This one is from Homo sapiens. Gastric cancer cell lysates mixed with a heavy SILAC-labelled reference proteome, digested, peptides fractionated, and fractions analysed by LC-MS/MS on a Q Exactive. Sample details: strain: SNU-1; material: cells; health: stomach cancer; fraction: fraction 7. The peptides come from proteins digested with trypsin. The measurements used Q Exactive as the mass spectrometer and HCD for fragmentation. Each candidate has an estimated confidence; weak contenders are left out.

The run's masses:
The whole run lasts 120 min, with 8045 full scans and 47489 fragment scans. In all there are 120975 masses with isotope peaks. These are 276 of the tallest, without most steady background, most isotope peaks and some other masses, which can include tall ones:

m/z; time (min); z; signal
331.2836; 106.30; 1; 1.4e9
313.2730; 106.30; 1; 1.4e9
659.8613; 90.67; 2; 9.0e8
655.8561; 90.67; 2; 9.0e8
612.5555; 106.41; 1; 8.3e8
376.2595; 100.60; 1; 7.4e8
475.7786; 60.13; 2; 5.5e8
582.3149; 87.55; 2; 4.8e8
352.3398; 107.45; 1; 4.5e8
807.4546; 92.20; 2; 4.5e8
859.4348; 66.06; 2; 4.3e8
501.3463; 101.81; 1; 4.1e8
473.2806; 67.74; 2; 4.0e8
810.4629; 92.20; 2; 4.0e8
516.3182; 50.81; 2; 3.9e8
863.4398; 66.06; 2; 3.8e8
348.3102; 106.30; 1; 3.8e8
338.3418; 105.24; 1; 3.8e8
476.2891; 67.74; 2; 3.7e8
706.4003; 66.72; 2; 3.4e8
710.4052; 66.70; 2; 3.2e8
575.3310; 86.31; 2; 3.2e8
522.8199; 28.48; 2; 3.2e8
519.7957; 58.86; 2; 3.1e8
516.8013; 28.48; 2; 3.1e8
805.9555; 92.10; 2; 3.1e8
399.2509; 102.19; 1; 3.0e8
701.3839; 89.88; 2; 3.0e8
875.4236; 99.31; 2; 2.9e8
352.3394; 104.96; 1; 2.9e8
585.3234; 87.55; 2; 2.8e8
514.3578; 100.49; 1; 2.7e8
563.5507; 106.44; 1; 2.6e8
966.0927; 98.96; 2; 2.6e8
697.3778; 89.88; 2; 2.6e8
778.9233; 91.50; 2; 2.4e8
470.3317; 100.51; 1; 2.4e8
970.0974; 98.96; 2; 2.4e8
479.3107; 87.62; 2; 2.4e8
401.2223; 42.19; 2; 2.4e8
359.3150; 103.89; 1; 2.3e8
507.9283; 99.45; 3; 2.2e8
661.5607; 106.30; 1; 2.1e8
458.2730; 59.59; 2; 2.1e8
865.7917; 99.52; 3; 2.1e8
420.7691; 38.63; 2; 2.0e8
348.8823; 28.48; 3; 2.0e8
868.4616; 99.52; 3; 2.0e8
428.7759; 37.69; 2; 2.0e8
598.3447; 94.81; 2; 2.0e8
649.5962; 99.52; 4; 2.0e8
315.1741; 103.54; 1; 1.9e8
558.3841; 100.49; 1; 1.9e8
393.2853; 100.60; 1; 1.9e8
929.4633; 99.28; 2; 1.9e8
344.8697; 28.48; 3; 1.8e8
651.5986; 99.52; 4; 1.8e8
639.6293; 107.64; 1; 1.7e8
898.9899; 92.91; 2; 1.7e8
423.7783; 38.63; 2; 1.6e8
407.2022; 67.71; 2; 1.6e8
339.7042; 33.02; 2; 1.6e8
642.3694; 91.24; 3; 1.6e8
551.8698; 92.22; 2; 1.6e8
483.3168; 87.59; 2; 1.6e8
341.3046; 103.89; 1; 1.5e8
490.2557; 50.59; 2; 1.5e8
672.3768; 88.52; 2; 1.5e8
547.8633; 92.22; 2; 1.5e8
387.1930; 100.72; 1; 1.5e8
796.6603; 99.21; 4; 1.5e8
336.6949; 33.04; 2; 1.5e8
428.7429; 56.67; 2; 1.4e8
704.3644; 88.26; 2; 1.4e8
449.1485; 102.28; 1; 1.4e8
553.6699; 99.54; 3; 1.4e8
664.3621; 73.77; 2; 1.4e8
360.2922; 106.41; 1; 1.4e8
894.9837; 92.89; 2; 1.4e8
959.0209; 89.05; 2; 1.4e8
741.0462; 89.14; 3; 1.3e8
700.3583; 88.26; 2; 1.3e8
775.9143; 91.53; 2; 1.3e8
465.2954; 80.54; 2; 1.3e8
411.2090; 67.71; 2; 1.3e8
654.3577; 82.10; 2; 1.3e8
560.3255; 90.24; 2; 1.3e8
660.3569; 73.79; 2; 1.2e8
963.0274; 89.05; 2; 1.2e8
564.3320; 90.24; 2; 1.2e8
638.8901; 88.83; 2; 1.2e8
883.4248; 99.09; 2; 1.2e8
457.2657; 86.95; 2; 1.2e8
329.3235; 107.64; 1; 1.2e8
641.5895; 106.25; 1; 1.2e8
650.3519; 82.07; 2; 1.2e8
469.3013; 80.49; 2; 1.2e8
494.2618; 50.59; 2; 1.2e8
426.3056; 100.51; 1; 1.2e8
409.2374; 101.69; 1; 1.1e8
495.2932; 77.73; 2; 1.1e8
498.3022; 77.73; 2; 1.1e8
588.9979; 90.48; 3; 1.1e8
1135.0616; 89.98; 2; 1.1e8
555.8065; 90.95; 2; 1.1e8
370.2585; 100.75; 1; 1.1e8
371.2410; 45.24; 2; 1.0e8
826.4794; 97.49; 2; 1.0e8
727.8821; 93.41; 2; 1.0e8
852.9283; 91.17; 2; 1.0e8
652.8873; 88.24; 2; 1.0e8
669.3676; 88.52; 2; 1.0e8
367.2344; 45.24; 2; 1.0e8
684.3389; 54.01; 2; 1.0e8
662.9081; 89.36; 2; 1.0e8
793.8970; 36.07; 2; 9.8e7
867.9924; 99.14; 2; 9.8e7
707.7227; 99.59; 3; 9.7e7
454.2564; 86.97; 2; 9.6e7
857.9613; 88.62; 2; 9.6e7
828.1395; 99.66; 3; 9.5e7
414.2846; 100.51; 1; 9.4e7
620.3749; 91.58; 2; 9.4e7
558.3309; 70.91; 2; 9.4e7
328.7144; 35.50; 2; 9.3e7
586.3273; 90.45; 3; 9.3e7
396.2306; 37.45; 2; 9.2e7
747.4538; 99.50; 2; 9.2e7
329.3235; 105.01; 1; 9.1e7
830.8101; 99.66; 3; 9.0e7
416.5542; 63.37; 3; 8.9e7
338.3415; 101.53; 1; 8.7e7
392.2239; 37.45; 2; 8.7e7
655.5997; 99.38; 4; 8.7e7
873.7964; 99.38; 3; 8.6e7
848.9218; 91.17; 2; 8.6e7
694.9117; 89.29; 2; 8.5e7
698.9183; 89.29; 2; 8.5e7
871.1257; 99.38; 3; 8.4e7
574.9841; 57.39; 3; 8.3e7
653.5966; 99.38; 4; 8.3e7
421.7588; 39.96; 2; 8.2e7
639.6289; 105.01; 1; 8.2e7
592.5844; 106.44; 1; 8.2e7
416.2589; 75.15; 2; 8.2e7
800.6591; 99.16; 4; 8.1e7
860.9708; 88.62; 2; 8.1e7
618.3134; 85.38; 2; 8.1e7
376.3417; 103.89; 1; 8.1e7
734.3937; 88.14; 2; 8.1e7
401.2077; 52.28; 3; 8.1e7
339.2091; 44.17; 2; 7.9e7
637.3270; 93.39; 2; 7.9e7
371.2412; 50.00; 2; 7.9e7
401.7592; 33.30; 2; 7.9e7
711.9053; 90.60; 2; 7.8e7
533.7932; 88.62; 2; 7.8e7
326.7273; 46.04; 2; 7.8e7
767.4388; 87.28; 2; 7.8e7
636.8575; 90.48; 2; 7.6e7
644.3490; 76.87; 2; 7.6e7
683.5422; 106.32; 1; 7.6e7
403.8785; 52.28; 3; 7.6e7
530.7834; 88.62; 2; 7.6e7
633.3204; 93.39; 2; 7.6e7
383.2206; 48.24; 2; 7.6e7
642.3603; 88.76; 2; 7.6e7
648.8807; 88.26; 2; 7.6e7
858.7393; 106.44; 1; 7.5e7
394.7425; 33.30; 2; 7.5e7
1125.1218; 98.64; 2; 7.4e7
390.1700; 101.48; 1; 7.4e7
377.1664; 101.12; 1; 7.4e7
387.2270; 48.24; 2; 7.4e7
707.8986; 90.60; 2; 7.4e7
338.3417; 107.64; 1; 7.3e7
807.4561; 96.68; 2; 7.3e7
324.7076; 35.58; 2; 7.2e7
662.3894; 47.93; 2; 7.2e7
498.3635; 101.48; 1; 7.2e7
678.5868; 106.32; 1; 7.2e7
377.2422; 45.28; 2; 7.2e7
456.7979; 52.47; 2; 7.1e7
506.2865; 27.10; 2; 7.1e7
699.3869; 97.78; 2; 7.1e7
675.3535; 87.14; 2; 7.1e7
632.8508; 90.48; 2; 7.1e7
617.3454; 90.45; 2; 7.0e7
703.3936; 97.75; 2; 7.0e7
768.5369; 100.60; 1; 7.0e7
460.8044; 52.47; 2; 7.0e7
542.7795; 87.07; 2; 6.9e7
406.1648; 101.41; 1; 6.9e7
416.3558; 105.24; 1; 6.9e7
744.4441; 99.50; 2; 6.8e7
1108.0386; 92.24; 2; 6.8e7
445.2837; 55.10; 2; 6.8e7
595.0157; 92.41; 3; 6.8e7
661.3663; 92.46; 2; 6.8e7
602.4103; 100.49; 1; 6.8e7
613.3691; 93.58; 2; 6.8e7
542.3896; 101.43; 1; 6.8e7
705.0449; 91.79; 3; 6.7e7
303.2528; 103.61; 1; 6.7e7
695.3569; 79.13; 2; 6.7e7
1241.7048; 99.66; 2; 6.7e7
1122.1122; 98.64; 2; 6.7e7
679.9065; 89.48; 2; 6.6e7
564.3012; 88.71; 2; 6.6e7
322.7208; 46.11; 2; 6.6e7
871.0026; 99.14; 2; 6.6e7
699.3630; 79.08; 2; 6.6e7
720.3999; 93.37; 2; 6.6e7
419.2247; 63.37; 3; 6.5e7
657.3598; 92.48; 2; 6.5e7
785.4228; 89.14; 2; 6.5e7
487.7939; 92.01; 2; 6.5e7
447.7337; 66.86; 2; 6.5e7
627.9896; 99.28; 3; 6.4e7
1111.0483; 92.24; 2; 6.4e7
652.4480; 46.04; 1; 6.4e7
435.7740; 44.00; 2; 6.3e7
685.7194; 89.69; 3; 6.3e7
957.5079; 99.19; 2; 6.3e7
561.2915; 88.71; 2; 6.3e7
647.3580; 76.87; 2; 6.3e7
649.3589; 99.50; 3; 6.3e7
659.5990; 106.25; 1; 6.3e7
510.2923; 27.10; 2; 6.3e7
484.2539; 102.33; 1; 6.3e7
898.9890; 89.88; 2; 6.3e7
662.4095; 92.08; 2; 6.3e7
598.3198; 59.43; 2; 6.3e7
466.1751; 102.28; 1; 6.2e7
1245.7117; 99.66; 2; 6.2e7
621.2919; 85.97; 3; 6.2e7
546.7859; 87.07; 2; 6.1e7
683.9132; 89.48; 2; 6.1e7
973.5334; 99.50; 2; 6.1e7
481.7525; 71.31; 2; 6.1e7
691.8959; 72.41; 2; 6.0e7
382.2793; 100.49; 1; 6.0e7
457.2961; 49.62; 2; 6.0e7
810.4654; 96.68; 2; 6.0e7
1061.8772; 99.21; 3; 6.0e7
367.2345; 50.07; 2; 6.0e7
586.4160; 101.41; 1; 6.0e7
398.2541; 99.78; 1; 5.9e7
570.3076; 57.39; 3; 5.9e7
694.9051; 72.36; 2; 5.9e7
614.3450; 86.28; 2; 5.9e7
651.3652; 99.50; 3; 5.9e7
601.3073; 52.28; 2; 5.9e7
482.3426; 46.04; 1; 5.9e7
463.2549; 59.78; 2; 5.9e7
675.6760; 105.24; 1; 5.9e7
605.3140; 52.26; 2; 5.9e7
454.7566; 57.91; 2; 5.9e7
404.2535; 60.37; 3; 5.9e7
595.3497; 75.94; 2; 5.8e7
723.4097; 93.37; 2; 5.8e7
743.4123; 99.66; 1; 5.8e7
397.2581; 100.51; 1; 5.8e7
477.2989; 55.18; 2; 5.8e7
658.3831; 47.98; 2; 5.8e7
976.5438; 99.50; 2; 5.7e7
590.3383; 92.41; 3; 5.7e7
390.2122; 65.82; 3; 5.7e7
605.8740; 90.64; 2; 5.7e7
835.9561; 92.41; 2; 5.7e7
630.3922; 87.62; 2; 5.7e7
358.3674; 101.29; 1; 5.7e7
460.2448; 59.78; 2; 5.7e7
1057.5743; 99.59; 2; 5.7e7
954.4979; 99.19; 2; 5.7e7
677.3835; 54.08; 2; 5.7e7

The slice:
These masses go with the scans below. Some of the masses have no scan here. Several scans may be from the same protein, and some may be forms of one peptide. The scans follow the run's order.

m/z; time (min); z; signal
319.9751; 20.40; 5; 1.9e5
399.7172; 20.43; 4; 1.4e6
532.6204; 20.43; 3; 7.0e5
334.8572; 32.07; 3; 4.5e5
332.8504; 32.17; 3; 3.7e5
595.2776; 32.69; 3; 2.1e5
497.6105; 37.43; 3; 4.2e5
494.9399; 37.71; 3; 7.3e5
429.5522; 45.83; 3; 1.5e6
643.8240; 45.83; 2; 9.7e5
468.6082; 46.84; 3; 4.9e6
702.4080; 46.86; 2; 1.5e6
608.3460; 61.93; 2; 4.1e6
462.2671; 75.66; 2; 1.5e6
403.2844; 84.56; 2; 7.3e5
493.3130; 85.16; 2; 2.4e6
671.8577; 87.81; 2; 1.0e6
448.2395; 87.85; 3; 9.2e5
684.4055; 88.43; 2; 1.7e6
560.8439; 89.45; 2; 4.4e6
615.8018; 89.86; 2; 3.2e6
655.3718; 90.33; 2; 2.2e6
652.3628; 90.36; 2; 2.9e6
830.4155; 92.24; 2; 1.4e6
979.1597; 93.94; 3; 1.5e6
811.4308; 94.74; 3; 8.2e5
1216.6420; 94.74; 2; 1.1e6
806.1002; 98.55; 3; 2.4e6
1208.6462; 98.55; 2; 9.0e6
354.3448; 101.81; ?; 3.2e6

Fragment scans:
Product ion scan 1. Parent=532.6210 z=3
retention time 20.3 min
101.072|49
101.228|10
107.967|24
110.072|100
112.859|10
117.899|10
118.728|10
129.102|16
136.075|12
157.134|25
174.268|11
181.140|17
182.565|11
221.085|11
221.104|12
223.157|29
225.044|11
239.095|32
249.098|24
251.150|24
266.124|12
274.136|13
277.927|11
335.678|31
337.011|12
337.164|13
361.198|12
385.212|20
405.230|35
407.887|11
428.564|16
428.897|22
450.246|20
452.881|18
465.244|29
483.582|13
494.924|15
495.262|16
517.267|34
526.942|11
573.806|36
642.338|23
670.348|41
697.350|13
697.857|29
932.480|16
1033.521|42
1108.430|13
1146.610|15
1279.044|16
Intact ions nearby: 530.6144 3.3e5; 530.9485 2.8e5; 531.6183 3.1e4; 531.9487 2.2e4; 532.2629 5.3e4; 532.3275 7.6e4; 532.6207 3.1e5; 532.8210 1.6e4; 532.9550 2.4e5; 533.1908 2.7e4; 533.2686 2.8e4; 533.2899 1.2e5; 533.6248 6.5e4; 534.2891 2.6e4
Interpreted peaks: 181.140 y1, 405.230 y3, 670.348 y5, 335.678 y5++, 385.212 y6++, 932.480 y7, 1033.521 y8, 517.267 y8++, 1146.610 y9, 573.806 y9++, 642.338 y10++, 428.564 y10+++, 494.924 y12+++, 450.246 b4, 697.857 y11-NH3++, 157.134 a2, 526.942 p-NH3+++, 223.157 HI-CO internal, 251.150 HI internal, 266.124 QH internal, 337.164 AQH internal, 101.072 immonium Q, 110.072 immonium H, 136.075 immonium Y, 428.897 y10+++ isotope, 495.262 y12+++ isotope
Best match: LAQHITYVHQHSR(+6.02)
Reliability: secure
Source protein: DNA replication licensing factor MCM7 (MCM7, P33993)

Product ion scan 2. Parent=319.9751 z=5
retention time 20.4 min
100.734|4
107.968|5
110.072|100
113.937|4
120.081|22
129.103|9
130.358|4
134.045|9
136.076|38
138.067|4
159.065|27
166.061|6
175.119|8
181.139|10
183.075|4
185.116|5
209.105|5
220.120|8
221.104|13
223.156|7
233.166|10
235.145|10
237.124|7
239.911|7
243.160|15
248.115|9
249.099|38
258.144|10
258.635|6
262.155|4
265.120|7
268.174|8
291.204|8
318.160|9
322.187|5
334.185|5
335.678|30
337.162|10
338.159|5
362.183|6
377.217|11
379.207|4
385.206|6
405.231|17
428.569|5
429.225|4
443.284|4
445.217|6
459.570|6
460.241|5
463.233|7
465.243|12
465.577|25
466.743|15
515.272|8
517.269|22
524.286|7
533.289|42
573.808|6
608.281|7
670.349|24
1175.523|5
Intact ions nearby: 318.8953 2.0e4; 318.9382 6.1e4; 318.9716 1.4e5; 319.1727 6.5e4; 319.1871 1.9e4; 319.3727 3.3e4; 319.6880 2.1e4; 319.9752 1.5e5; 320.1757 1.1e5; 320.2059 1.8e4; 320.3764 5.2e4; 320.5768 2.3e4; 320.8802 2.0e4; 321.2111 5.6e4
Same neutral mass as scan 1, in a different charge state and at about the same time. The peaks in common include that scan's y1, y3, y5, y5++, y8++, y9++ and y10+++.
Interpreted peaks: 181.139 y1, 268.174 y2, 405.231 y3, 533.289 y4, 670.349 y5, 335.678 y5++, 466.743 y7++, 517.269 y8++, 573.808 y9++, 428.569 y10+++, 515.272 y4-H2O, 258.144 y4-H2O++, 258.635 y4-NH3++, 237.124 TY-CO internal, 265.120 TY internal, 337.162 AQH internal, 379.207 QHI internal, 110.072 immonium H, 136.076 immonium Y
Best match: LAQHITYVHQHSR(+6.02)
Reliability: secure
Source protein: DNA replication licensing factor MCM7 (MCM7, P33993)

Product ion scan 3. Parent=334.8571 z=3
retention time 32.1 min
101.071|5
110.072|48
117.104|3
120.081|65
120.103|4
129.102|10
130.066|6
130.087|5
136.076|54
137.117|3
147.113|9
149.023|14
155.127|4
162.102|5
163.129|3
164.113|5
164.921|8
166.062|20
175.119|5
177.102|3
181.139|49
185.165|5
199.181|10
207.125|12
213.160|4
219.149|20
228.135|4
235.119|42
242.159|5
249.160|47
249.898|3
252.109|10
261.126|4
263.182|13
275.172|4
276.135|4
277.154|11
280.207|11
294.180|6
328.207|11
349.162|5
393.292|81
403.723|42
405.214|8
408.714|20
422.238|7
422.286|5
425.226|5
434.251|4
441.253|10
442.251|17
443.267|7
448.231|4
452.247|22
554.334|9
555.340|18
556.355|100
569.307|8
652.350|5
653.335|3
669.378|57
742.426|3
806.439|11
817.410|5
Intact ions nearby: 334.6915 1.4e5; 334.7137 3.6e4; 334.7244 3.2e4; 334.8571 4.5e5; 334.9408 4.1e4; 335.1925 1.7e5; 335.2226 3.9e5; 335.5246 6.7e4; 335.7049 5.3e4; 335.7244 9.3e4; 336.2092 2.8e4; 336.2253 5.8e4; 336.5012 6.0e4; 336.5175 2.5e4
Interpreted peaks: 181.139 y1, 328.207 y2, 442.251 y3, 555.340 y4, 669.378 y5, 806.439 y6, 403.723 y6++, 452.247 y7++, 448.231 b4, 163.129 y1-H2O, 164.113 y1-NH3, 425.226 y3-NH3, 652.350 y5-NH3, 349.162 PHN internal, 110.072 immonium H, 120.081 immonium F
Best match: VPHNINFR(+6.02)
Reliability: secure
Source protein: Cleavage and polyadenylation specificity factor subunit 1 (CPSF1, Q10570)

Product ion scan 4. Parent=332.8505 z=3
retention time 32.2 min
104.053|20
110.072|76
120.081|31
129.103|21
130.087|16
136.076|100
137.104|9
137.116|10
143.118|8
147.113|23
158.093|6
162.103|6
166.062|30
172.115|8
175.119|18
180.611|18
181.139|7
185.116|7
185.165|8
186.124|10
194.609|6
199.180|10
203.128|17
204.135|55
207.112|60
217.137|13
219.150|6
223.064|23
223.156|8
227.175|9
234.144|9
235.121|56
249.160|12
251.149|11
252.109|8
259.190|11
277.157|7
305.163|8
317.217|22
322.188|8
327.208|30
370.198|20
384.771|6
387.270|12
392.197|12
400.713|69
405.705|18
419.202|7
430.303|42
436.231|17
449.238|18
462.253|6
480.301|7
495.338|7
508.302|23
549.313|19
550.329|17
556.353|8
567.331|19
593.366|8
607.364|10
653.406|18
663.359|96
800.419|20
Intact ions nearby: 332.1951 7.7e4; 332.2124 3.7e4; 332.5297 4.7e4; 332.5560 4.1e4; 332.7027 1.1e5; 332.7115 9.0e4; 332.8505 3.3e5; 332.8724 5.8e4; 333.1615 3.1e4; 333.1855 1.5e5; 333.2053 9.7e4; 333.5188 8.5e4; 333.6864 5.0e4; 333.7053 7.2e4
Compared with scan 3, the neutral mass is about 6.02 Da lighter. Moved by the same mass: that scan's y1 to 175.119, y2 to 322.188, y3 to 436.231, y4 to 549.313, y5 to 663.359.
Interpreted peaks: 175.119 y1, 322.188 y2, 436.231 y3, 549.313 y4, 663.359 y5, 800.419 y6, 400.713 y6++, 449.238 y7++, 158.093 y1-NH3, 305.163 y2-NH3, 419.202 y3-NH3, 392.197 y6-NH3++, 110.072 immonium H, 120.081 immonium F
Best match: VPHNINFR
Reliability: secure
Source protein: Cleavage and polyadenylation specificity factor subunit 1 (CPSF1, Q10570)

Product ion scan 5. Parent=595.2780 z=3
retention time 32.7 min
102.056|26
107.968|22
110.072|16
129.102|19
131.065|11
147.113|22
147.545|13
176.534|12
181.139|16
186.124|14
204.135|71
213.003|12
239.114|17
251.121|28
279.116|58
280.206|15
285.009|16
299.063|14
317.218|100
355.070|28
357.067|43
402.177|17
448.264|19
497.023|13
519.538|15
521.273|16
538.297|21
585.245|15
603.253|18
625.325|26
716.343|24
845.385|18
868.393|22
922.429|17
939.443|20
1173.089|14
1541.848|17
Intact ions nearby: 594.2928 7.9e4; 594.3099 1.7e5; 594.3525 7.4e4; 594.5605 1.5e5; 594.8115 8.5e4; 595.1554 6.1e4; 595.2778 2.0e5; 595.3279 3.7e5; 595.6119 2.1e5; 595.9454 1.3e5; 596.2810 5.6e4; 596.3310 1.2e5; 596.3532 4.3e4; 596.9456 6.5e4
Interpreted peaks: 181.139 y1, 280.206 y2, 538.297 y4, 625.325 y5, 868.393 y7, 939.443 y8, 239.114 b2, 402.177 b3, 603.253 b5, 716.343 b6, 845.385 b7, 521.273 y4-NH3, 922.429 y8-NH3, 585.245 b5-H2O, 102.056 immonium E, 110.072 immonium H
Best match: THYSNIEANESEEVR(+6.02)
Reliability: secure
Source protein: Calpain small subunit 1 (CAPNS1, P04632)

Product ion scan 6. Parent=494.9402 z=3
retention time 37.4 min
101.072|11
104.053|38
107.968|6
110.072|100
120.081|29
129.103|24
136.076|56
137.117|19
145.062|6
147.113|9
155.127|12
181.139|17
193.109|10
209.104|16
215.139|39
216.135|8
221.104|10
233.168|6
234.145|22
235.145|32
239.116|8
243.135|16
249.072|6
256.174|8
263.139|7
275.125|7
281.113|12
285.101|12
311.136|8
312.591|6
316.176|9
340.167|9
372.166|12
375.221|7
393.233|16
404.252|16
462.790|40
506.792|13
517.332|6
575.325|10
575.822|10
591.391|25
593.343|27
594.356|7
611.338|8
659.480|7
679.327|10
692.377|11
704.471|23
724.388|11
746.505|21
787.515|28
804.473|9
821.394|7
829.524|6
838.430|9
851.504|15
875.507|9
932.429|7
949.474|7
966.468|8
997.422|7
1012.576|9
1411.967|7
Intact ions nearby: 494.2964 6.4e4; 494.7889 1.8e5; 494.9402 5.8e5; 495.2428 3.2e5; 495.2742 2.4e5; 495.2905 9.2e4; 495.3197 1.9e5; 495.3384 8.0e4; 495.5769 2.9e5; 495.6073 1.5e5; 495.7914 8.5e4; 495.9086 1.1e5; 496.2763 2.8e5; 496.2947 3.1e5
Interpreted peaks: 147.113 y1, 234.145 y2, 404.252 y4, 517.332 y5, 804.473 y8, 875.507 y9, 1012.576 y10, 506.792 y10++, 575.325 y11++, 692.377 y13++, 263.139 b2, 679.327 b6, 340.167 b6++, 966.468 b9, 129.103 y1-H2O, 216.135 y2-H2O, 235.145 a2, 372.166 YAH internal, 110.072 immonium H, 136.076 immonium Y, 575.822 y11++ isotope
Best match: VYAHHAVSTLGISK
Reliability: secure
Source protein: Inactive hydroxysteroid dehydrogenase-like protein 1 (HSDL1, Q3SXM5)

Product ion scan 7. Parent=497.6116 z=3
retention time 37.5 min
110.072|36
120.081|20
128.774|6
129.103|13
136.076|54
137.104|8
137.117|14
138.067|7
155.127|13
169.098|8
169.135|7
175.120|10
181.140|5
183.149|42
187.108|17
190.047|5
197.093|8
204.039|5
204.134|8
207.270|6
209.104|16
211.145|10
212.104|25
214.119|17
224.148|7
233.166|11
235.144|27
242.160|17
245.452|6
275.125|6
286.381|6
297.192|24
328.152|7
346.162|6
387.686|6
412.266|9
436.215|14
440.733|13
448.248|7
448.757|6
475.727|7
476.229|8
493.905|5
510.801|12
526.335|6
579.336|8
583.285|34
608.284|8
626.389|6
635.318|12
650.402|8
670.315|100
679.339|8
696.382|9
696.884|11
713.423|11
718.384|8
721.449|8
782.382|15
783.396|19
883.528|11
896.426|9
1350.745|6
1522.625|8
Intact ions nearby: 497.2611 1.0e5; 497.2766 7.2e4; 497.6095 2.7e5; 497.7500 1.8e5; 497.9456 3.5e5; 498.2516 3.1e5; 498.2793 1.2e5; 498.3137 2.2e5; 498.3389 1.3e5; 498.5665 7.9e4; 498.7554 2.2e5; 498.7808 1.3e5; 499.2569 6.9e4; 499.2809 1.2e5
Against scan 6, the neutral mass is about 8.01 Da heavier. Shared peaks include that scan's b6. Shifted by that mass, divided by the ion's charge: that scan's y1 to 155.127, y2 to 242.160, y4 to 412.266, y9 to 883.528, y10++ to 510.801.
Interpreted peaks: 155.127 y1, 242.160 y2, 412.266 y4, 626.389 y6, 713.423 y7, 883.528 y9, 510.801 y10++, 579.336 y11++, 696.382 y13++, 608.284 b5, 679.339 b6, 137.117 y1-H2O, 224.148 y2-H2O, 235.144 a2, 346.162 AHH internal, 110.072 immonium H, 136.076 immonium Y, 696.884 y13++ isotope
Best match: VYAHHAVSTLGISK(+8.01)
Reliability: secure
Source protein: Inactive hydroxysteroid dehydrogenase-like protein 1 (HSDL1, Q3SXM5)

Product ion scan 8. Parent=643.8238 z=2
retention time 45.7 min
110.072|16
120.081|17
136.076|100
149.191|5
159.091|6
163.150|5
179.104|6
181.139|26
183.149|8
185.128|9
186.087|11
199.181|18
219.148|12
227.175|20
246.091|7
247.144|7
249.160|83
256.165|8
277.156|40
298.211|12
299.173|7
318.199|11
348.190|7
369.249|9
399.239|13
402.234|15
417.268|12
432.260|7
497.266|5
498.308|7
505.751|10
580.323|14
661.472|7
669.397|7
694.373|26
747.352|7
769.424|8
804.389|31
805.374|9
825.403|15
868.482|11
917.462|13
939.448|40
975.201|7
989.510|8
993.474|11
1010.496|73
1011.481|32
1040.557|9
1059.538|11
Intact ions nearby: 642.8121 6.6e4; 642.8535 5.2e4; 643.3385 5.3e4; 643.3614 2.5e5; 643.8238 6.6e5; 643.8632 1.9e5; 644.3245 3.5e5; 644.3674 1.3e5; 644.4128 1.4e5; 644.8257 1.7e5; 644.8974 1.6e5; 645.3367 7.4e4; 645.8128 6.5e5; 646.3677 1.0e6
Interpreted peaks: 181.139 y1, 318.199 y2, 417.268 y3, 580.323 y4, 694.373 y5, 825.403 y6, 939.448 y7, 1010.496 y8, 505.751 y8++, 277.156 b2, 348.190 b3, 993.474 y8-NH3, 249.160 a2, 185.128 LA internal, 186.087 AN internal, 246.091 NM internal, 299.173 LAN internal, 110.072 immonium H, 136.076 immonium Y
Best match: YLANMNYVHR(+6.02)
Reliability: secure
Source protein: Ephrin type-A receptor 2 (EPHA2, P29317)

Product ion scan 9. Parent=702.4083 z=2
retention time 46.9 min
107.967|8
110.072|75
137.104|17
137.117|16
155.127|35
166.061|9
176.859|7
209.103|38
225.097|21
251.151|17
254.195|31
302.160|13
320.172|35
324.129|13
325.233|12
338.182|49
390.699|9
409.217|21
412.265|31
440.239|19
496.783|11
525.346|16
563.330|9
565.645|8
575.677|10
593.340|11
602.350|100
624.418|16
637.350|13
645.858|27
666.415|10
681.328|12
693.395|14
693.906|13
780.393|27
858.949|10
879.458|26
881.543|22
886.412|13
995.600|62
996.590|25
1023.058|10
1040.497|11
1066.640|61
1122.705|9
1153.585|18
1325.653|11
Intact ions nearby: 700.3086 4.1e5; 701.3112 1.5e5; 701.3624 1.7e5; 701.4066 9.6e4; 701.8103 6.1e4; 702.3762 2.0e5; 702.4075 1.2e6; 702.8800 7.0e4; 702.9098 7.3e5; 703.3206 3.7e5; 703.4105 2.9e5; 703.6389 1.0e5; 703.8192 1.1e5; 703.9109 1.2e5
Interpreted peaks: 155.127 y1, 254.195 y2, 325.233 y3, 412.265 y4, 525.346 y5, 624.418 y6, 881.543 y9, 995.600 y10, 1066.640 y11, 602.350 y12++, 645.858 y13++, 338.182 b3, 409.217 b4, 681.328 b7, 780.393 b8, 390.699 b8++, 879.458 b9, 440.239 b9++, 496.783 b10++, 137.117 y1-H2O, 593.340 y12-H2O++, 637.350 y13-NH3++, 320.172 b3-H2O, 693.395 p-H2O++, 693.906 p-NH3++, 209.103 HA internal, 225.097 SH internal, 110.072 immonium H
Best match: LSHANSAVVLSAVK(+8.01)
Reliability: secure
Source protein: AP-1 complex subunit beta-1 (AP1B1, Q10567) (or a close relative)

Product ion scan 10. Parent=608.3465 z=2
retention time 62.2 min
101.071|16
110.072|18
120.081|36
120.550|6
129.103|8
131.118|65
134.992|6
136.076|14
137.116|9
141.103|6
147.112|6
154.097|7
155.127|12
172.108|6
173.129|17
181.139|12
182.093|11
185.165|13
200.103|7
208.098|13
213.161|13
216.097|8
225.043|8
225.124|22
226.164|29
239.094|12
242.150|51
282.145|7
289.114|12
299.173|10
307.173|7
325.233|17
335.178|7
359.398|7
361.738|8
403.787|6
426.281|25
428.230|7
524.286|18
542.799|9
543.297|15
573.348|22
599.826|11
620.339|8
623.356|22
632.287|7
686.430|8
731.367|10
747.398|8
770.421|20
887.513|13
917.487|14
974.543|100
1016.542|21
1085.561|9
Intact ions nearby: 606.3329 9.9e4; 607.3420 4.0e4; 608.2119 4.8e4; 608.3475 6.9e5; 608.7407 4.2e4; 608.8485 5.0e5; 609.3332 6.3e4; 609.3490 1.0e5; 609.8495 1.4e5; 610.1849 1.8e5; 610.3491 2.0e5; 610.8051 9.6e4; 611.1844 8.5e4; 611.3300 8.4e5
Interpreted peaks: 155.127 y1, 226.164 y2, 325.233 y3, 426.281 y4, 573.348 y5, 686.430 y6, 887.513 y8, 974.543 y9, 242.150 b2, 137.116 y1-H2O, 542.799 y10-H2O++, 225.124 b2-NH3, 216.097 QS internal, 289.114 SSN internal, 101.071 immonium Q, 120.081 immonium F
Best match: LQSSNIFTVAK(+8.01)
Reliability: secure
Source protein: AP-1 complex subunit beta-1 (AP1B1, Q10567)

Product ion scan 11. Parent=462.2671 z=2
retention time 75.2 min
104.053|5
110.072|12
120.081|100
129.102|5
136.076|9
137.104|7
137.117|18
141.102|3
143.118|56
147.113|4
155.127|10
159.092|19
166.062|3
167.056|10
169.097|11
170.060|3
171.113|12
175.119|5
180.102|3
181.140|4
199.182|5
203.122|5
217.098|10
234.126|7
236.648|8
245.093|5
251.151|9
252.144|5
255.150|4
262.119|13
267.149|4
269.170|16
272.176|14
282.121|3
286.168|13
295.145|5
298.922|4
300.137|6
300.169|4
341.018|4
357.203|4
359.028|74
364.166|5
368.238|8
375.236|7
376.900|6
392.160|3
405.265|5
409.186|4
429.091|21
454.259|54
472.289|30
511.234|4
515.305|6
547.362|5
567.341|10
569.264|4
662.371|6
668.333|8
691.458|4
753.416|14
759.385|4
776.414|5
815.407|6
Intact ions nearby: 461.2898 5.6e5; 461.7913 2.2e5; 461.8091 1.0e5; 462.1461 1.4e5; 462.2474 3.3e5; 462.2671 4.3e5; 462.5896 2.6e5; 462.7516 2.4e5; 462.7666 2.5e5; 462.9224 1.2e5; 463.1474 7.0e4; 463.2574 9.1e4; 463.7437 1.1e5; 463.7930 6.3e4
Interpreted peaks: 155.127 y1, 286.168 y2, 357.203 y3, 454.259 y4, 567.341 y5, 753.416 y6, 171.113 b2, 137.117 y1-H2O, 143.118 a2, 300.137 PAM internal, 104.053 immonium M, 159.092 immonium W
Best match: AVWLPAMK(+8.01)
Reliability: secure
Source protein: AP-1 complex subunit beta-1 (AP1B1, Q10567)

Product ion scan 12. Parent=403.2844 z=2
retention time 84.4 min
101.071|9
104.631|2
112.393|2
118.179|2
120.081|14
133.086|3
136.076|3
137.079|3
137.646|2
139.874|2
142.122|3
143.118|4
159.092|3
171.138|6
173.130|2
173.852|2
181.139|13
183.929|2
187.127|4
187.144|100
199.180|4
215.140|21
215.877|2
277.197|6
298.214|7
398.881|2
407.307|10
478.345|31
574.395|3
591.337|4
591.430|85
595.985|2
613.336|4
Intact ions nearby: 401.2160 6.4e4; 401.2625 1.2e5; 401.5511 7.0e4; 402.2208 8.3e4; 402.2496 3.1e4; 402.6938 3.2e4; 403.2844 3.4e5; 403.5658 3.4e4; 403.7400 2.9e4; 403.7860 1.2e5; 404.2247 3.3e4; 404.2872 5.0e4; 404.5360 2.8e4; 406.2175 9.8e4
Interpreted peaks: 181.139 y1, 407.307 y3, 478.345 y4, 591.430 y5, 215.140 b2, 277.197 y2-NH3, 187.144 a2, 298.214 LLA internal
Best match: TLLAILR(+6.02)
Reliability: probable
Source protein: DNA replication licensing factor MCM7 (MCM7, P33993) (or a close relative)

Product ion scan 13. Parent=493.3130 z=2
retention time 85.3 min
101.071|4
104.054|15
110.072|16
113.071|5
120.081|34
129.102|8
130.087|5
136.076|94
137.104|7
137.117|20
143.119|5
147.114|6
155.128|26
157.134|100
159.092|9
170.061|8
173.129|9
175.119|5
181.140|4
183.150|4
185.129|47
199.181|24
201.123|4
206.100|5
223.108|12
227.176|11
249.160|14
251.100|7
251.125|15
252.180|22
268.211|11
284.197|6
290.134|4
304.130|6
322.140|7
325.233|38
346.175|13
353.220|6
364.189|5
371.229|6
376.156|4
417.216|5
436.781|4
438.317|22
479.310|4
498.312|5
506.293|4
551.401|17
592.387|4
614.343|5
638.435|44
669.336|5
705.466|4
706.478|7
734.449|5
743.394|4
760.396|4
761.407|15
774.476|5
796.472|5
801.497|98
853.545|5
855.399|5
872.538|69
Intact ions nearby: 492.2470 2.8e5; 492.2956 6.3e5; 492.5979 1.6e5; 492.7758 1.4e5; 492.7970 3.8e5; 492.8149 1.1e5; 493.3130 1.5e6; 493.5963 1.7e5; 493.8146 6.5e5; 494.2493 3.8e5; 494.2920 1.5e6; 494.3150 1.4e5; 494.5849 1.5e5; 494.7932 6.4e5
Interpreted peaks: 155.128 y1, 268.211 y2, 325.233 y3, 438.317 y4, 551.401 y5, 638.435 y6, 801.497 y7, 872.538 y8, 185.129 b2, 137.117 y1-H2O, 417.216 b4-H2O, 157.134 a2, 173.129 SL-CO internal, 199.181 LL-CO internal, 201.123 SL internal, 227.176 LL internal, 284.197 LLG internal, 304.130 AYS-H2O internal, 322.140 AYS internal, 346.175 YSL-H2O internal, 364.189 YSL internal, 371.229 SLLG internal, 136.076 immonium Y
Best match: IAYSLLGLK(+8.01)
Reliability: secure
Source protein: Ephrin type-A receptor 2 (EPHA2, P29317)

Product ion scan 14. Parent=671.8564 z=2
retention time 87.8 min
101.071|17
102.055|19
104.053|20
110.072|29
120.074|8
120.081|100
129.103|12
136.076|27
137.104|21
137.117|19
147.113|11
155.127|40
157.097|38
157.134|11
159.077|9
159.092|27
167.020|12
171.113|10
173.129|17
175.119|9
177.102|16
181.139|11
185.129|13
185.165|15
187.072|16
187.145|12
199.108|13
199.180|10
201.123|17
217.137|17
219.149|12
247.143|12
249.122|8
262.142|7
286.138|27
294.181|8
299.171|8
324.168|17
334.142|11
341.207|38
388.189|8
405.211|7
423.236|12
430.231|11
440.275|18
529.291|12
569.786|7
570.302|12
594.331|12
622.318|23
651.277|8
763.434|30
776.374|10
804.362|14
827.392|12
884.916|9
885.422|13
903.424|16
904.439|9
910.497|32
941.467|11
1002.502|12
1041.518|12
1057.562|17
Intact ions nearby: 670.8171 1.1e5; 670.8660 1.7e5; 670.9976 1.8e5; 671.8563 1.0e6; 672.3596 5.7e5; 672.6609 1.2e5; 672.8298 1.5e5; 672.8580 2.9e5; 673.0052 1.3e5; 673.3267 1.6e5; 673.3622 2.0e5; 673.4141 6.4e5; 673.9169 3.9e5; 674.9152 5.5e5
Interpreted peaks: 155.127 y1, 341.207 y2, 440.275 y3, 763.434 y6, 910.497 y7, 1057.562 y8, 529.291 y8++, 622.318 y10++, 157.097 b2, 286.138 b3, 804.362 b7, 903.424 b8, 1002.502 b9, 137.117 y1-H2O, 885.422 b8-H2O, 129.103 a2, 776.374 a7, 159.077 GE-CO internal, 187.072 GE internal, 324.168 SHV internal, 334.142 GEF internal, 423.236 SHVV internal, 102.055 immonium E, 110.072 immonium H, 120.081 immonium F, 159.092 immonium W
Best match: VGEFFSHVVWK(+8.01)
Reliability: secure
Source protein: Phosphatidylinositol-3-phosphatase SAC1 (SACM1L, Q9NTJ5)

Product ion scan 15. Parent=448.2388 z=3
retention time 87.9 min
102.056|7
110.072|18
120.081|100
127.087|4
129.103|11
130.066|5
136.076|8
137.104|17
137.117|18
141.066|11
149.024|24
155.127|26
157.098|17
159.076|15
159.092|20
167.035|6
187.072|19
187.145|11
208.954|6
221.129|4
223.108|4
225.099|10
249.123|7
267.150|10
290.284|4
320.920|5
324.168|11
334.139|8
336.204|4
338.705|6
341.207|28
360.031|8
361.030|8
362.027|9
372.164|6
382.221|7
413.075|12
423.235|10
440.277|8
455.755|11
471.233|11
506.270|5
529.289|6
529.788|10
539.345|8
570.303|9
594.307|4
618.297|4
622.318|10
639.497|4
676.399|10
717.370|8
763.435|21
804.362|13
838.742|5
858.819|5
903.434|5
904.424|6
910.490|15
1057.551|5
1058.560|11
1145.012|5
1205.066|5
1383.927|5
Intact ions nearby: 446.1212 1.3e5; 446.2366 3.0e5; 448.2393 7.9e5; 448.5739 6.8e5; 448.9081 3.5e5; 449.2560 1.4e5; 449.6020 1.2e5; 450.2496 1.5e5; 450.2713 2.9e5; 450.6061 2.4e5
Same neutral mass as scan 14, at another charge and at about the same time. The peaks in common include scan 14's b8, y1, y2, y3, y6, y7, y8++ and y10++.
Interpreted peaks: 155.127 y1, 341.207 y2, 440.277 y3, 539.345 y4, 676.399 y5, 338.705 y5++, 763.435 y6, 382.221 y6++, 910.490 y7, 455.755 y7++, 529.289 y8++, 622.318 y10++, 157.098 b2, 804.362 b7, 903.434 b8, 137.117 y1-H2O, 129.103 a2, 159.076 GE-CO internal, 187.072 GE internal, 225.099 SH internal, 324.168 SHV internal, 334.139 GEF internal, 336.204 HVV internal, 372.164 FSH internal, 423.235 SHVV internal, 471.233 FSHV internal, 102.056 immonium E, 110.072 immonium H, 120.081 immonium F, 159.092 immonium W
Best match: VGEFFSHVVWK(+8.01)
Reliability: secure
Source protein: Phosphatidylinositol-3-phosphatase SAC1 (SACM1L, Q9NTJ5)

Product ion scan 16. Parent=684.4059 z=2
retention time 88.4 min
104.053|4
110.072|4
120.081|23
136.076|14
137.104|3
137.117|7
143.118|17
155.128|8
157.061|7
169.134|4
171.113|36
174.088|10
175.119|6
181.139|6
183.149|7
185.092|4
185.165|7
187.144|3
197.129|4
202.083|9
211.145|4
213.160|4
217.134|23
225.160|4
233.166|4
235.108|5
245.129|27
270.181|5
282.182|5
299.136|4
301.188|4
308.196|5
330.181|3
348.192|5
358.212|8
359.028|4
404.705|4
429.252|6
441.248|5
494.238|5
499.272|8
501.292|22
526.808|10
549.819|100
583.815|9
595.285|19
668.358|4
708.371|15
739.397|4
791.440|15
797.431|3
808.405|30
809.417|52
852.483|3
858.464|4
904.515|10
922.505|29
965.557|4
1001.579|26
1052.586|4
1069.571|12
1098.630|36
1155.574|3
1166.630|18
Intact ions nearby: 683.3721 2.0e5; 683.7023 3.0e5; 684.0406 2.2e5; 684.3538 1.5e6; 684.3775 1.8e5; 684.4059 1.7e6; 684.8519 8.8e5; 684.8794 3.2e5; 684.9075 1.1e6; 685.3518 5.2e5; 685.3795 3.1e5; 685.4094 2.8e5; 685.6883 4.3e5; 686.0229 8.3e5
Interpreted peaks: 155.128 y1, 791.440 y7, 1001.579 y9, 501.292 y9++, 1098.630 y10, 549.819 y10++, 171.113 b2, 270.181 b3, 137.117 y1-H2O, 143.118 a2, 308.196 PPI internal, 120.081 immonium F
Best match: AVVPPISLSTTFK(+8.01)
Reliability: secure
Source protein: Cystathionine gamma-lyase (CTH, P32929)

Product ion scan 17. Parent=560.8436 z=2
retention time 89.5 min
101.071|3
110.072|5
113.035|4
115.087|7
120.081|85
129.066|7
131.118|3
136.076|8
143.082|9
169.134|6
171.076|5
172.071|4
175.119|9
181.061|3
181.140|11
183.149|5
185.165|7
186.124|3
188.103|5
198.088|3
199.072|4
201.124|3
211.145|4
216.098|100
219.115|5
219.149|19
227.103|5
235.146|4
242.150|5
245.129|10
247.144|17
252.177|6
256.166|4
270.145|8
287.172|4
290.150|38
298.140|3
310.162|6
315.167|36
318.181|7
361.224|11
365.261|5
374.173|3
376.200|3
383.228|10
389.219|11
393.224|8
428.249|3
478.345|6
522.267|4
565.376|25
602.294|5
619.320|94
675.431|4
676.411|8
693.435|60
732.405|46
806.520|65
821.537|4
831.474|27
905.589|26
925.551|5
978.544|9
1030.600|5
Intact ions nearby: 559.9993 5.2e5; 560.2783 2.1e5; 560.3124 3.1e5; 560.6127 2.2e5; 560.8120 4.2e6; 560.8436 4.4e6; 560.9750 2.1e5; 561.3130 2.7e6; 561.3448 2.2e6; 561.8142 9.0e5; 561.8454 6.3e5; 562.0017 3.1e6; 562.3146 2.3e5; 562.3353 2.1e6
Interpreted peaks: 181.140 y1, 252.177 y2, 365.261 y3, 478.345 y4, 565.376 y5, 693.435 y6, 806.520 y7, 905.589 y8, 216.098 b2, 315.167 b3, 428.249 b4, 675.431 y6-H2O, 676.411 y6-NH3, 198.088 b2-H2O, 199.072 b2-NH3, 298.140 b3-NH3, 188.103 a2, 287.172 a3, 201.124 SL internal, 242.150 IQ internal, 101.071 immonium Q
Best match: TNVIQSLLAR(+6.02)
Reliability: secure
Source protein: Phosphatidylinositol-3-phosphatase SAC1 (SACM1L, Q9NTJ5)

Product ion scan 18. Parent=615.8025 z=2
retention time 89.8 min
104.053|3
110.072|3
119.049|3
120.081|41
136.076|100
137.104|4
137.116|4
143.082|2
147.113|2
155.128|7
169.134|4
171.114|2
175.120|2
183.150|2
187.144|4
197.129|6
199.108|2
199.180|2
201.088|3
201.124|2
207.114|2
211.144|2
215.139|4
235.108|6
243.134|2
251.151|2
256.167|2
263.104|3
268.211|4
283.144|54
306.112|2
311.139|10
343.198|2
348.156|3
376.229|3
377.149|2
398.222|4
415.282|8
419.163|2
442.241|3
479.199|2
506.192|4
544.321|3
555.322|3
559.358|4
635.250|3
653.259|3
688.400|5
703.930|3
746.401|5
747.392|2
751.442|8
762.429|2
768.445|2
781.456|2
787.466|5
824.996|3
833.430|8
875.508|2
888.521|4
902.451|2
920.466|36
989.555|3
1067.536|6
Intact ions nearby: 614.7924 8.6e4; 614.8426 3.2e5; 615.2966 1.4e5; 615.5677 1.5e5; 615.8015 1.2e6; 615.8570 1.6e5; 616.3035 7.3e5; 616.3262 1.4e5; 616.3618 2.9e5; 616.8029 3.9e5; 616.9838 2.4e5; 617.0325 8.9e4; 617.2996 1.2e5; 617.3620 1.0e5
Interpreted peaks: 155.128 y1, 268.211 y2, 415.282 y3, 544.321 y4, 746.401 y6, 833.430 y7, 920.466 y8, 1067.536 y9, 311.139 b2, 137.116 y1-H2O, 902.451 y8-H2O, 283.144 a2, 201.088 AE internal, 207.114 FS-CO internal, 235.108 FS internal, 306.112 SSM internal, 348.156 AEF internal, 377.149 SSMA internal, 419.163 SMAE internal, 479.199 MAEF internal, 104.053 immonium M, 120.081 immonium F, 136.076 immonium Y
Best match: YFSSMAEFLK(+8.01)
Reliability: secure
Source protein: U4/U6 small nuclear ribonucleoprotein Prp31 (PRPF31, Q8WWY3)

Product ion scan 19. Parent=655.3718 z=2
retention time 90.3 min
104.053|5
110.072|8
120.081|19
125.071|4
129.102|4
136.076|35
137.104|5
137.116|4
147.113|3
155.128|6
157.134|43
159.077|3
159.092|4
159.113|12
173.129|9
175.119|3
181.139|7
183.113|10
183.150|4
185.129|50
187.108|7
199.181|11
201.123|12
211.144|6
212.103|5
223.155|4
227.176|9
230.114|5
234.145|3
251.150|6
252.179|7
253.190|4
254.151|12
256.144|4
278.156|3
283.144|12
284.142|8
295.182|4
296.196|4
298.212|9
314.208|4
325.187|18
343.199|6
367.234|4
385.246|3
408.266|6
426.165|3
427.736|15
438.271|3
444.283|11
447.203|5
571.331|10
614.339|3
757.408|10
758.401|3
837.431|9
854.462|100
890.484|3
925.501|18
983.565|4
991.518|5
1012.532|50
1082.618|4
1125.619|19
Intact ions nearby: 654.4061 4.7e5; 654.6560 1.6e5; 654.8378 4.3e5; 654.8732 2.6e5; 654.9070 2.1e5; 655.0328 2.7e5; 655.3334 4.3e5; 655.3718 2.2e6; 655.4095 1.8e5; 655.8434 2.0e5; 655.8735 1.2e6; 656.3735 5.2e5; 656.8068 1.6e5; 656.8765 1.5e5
Interpreted peaks: 181.139 y1, 295.182 y2, 408.266 y3, 571.331 y4, 757.408 y5, 854.462 y6, 427.736 y6++, 925.501 y7, 1012.532 y8, 1125.619 y9, 185.129 b2, 298.212 b3, 385.246 b4, 278.156 y2-NH3, 837.431 y6-NH3, 367.234 b4-H2O, 438.271 b5-H2O, 157.134 a2, 159.077 SA internal, 173.129 LS-CO internal, 183.113 LS-H2O internal, 199.181 LL-CO internal, 201.123 LS internal, 227.176 LL internal, 256.144 PW-CO internal, 284.142 PW internal, 296.196 LLS-H2O internal, 314.208 LLS internal, 447.203 PWY internal, 136.076 immonium Y, 159.092 immonium W
Best match: ALLSAPWYLNR(+6.02)
Reliability: secure
Source protein: Beta-hexosaminidase subunit alpha (HEXA, P06865)

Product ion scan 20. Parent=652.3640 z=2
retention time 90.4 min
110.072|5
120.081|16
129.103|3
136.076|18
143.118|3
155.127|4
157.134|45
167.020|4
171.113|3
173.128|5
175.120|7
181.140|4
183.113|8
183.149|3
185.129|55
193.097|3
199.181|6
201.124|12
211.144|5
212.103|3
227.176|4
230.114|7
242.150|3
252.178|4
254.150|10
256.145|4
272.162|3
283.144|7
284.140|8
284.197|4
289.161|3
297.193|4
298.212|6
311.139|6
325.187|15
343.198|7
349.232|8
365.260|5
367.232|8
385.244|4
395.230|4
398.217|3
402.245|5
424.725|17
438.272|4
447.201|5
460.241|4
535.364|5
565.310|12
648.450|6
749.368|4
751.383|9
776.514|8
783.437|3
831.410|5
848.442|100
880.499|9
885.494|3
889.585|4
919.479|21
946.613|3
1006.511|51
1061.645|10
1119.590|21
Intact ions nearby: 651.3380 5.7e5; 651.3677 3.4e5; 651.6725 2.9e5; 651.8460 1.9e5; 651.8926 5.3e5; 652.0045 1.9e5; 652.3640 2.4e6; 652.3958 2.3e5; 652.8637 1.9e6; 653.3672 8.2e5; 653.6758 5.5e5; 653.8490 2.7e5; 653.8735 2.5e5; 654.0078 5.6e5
Compared with scan 19, this peptide measures about 6.02 Da lighter. Recurring here: scan 19's b2, b3 and b4. Moved by the same mass: that scan's y1 to 175.120, y2 to 289.161, y3 to 402.245, y4 to 565.310, y5 to 751.383.
Interpreted peaks: 175.120 y1, 289.161 y2, 402.245 y3, 565.310 y4, 751.383 y5, 848.442 y6, 424.725 y6++, 919.479 y7, 460.241 y7++, 1006.511 y8, 1119.590 y9, 185.129 b2, 298.212 b3, 385.244 b4, 831.410 y6-NH3, 367.232 b4-H2O, 438.272 b5-H2O, 157.134 a2, 173.128 LS-CO internal, 183.113 LS-H2O internal, 199.181 LL-CO internal, 201.124 LS internal, 227.176 LL internal, 254.150 LSA-H2O internal, 256.145 PW-CO internal, 272.162 LSA internal, 284.140 PW internal, 447.201 PWY internal, 136.076 immonium Y
Best match: ALLSAPWYLNR
Reliability: secure
Source protein: Beta-hexosaminidase subunit alpha (HEXA, P06865)

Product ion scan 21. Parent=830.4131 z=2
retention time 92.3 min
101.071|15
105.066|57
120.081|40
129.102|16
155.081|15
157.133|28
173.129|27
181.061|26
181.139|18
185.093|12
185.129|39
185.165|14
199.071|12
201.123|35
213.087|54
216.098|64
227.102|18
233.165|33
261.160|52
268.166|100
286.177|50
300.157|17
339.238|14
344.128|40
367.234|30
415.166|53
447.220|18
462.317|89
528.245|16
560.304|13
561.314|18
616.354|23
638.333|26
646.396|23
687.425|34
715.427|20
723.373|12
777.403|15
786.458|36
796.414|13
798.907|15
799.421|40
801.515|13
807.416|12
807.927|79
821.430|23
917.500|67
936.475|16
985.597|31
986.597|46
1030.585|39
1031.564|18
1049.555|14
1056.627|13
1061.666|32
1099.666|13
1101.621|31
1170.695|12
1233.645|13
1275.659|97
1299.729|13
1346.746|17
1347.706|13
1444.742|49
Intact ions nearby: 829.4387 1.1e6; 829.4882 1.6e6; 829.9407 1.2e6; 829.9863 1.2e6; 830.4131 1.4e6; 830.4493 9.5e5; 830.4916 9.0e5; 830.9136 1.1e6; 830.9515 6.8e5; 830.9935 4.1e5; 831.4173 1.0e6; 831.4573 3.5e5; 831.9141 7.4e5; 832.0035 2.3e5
Interpreted peaks: 616.354 y5, 715.427 y6, 786.458 y7, 917.500 y8, 1030.585 y9, 1101.621 y10, 1444.742 y13, 216.098 b2, 199.071 b2-NH3, 344.128 PDM internal, 415.166 PDMA internal, 528.245 PDMAI internal, 101.071 immonium Q, 120.081 immonium F
Best match: SQPDMAIMAVNTFVK(+8.01)
Reliability: probable
Source protein: AP-1 complex subunit beta-1 (AP1B1, Q10567)

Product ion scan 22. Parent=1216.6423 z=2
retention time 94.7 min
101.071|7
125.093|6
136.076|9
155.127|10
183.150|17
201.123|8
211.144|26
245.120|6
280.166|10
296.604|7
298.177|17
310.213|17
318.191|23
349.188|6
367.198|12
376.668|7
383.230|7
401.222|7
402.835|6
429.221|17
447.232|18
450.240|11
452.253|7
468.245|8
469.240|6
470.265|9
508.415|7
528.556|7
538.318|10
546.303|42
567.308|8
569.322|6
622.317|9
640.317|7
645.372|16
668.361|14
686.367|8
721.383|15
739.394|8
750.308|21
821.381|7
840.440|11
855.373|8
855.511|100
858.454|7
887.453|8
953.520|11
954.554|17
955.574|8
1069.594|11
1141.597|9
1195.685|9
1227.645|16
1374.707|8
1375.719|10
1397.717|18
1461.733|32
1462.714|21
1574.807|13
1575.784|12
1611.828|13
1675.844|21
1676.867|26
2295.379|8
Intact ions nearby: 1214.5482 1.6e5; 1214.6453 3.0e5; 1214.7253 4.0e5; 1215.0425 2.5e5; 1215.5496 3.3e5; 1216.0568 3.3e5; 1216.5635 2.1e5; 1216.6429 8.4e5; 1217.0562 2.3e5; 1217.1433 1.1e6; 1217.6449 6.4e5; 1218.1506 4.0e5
Interpreted peaks: 155.127 y1, 318.191 y2, 447.232 y3, 546.303 y4, 645.372 y5, 855.511 y7, 1069.594 y9, 1374.707 y12, 1461.733 y13, 1574.807 y14, 1675.844 y15, 383.230 b4, 470.265 b5, 858.454 b9, 429.221 y3-H2O, 452.253 b5-H2O, 739.394 b8-H2O, 840.440 b9-H2O, 953.520 b10-H2O, 183.150 PL-CO internal, 201.123 LS internal, 211.144 PL internal, 280.166 PLS-H2O internal, 298.177 PLS internal, 310.213 VPL internal, 136.076 immonium Y, 1375.719 y12 isotope
Best match: ATPLSSTVTLSM(+15.99)SADVPLVVEYK(+8.01)
Reliability: secure
Source protein: Proliferating cell nuclear antigen (PCNA, P12004)

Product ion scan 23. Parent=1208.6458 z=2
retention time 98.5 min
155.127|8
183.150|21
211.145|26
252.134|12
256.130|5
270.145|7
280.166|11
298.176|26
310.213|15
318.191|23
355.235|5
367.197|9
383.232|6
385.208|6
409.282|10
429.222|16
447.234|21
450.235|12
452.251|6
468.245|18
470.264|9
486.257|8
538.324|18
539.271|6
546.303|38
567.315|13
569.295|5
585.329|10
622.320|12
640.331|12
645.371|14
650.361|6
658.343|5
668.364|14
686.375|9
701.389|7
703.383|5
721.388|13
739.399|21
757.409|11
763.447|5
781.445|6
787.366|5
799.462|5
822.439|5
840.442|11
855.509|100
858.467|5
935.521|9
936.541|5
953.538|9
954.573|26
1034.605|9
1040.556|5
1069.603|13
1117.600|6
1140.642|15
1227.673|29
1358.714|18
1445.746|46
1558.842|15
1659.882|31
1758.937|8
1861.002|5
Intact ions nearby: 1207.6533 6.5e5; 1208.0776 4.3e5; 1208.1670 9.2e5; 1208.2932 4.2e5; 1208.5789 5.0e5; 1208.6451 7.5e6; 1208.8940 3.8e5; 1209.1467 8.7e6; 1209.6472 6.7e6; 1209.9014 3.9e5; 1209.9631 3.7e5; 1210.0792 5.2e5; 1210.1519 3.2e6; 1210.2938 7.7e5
Against scan 22, this peptide measures about 15.99 Da lighter. Shared peaks include scan 22's b5, y1, y2, y3, y4, y5, y7 and y9. Moved by the same mass: scan 22's y12 to 1358.714, y13 to 1445.746, y14 to 1558.842, y15 to 1659.882.
Interpreted peaks: 155.127 y1, 318.191 y2, 447.234 y3, 546.303 y4, 645.371 y5, 855.509 y7, 954.573 y8, 1069.603 y9, 1140.642 y10, 1227.673 y11, 1358.714 y12, 1445.746 y13, 1558.842 y14, 1659.882 y15, 1758.937 y16, 270.145 b3, 383.232 b4, 470.264 b5, 658.343 b7, 757.409 b8, 429.222 y3-H2O, 252.134 b3-H2O, 452.251 b5-H2O, 640.331 b7-H2O, 739.399 b8-H2O, 840.442 b9-H2O, 953.538 b10-H2O, 1040.556 b11-H2O, 355.235 a4, 183.150 PL-CO internal, 211.145 PL internal, 280.166 PLS-H2O internal, 298.176 PLS internal, 310.213 VPL internal, 385.208 PLSS internal, 409.282 VPLV internal, 486.257 PLSST internal, 538.324 PLVVE internal, 585.329 PLSSTV internal, 701.389 PLVVEY internal
Best match: ATPLSSTVTLSMSADVPLVVEYK(+8.01)
Reliability: secure
Source protein: Proliferating cell nuclear antigen (PCNA, P12004)

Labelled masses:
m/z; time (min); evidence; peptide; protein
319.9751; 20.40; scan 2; LAQHITYVHQHSR(+6.02); MCM7
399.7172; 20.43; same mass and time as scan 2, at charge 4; LAQHITYVHQHSR(+6.02); MCM7
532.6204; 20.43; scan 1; LAQHITYVHQHSR(+6.02); MCM7
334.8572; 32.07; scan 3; VPHNINFR(+6.02); CPSF1
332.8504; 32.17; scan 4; VPHNINFR; CPSF1
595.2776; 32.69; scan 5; THYSNIEANESEEVR(+6.02); CAPNS1
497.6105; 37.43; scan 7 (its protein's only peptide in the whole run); VYAHHAVSTLGISK(+8.01); HSDL1 (rests on one peptide)
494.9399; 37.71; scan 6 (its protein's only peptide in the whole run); VYAHHAVSTLGISK; HSDL1 (rests on one peptide)
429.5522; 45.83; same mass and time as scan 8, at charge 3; YLANMNYVHR(+6.02); EPHA2
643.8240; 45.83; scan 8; YLANMNYVHR(+6.02); EPHA2
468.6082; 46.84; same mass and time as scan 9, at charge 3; LSHANSAVVLSAVK(+8.01); AP1B1 (or a close relative)
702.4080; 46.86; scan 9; LSHANSAVVLSAVK(+8.01); AP1B1 (or a close relative)
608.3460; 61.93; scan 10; LQSSNIFTVAK(+8.01); AP1B1
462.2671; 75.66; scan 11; AVWLPAMK(+8.01); AP1B1
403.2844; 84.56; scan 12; TLLAILR(+6.02); MCM7 (or a close relative)
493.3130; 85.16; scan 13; IAYSLLGLK(+8.01); EPHA2
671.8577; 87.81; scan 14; VGEFFSHVVWK(+8.01); SACM1L
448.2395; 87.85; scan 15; VGEFFSHVVWK(+8.01); SACM1L
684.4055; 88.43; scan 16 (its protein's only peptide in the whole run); AVVPPISLSTTFK(+8.01); CTH (rests on one peptide)
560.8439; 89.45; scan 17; TNVIQSLLAR(+6.02); SACM1L
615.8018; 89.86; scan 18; YFSSMAEFLK(+8.01); PRPF31
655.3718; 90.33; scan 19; ALLSAPWYLNR(+6.02); HEXA
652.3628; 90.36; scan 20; ALLSAPWYLNR; HEXA
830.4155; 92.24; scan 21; SQPDMAIMAVNTFVK(+8.01); AP1B1
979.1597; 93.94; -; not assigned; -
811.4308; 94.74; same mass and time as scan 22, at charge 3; ATPLSSTVTLSM(+15.99)SADVPLVVEYK(+8.01); PCNA
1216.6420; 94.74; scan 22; ATPLSSTVTLSM(+15.99)SADVPLVVEYK(+8.01); PCNA
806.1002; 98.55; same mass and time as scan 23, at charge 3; ATPLSSTVTLSMSADVPLVVEYK(+8.01); PCNA
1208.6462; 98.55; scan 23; ATPLSSTVTLSMSADVPLVVEYK(+8.01); PCNA
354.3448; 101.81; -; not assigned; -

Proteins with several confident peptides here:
- Scans 1, 2 and 12: 2 peptides of DNA replication licensing factor MCM7 (MCM7, P33993). These scans cover residues 533-545 and 605-611 of its 719 residues. 1 of the peptides could also come from a close relative.
- Scans 8 and 13: 2 peptides of Ephrin type-A receptor 2 (EPHA2, P29317). These scans cover residues 729-738 and 958-966 of its 976 residues.
- Scans 9, 10, 11 and 21: 4 peptides of AP-1 complex subunit beta-1 (AP1B1, Q10567). These scans cover residues 79-93, 248-261, 721-728 and 877-887 of its 949 residues. 1 of the peptides could also come from a close relative.
- Scans 14, 15 and 17: 2 peptides of Phosphatidylinositol-3-phosphatase SAC1 (SACM1L, Q9NTJ5). These scans cover residues 81-91 and 396-405 of its 587 residues.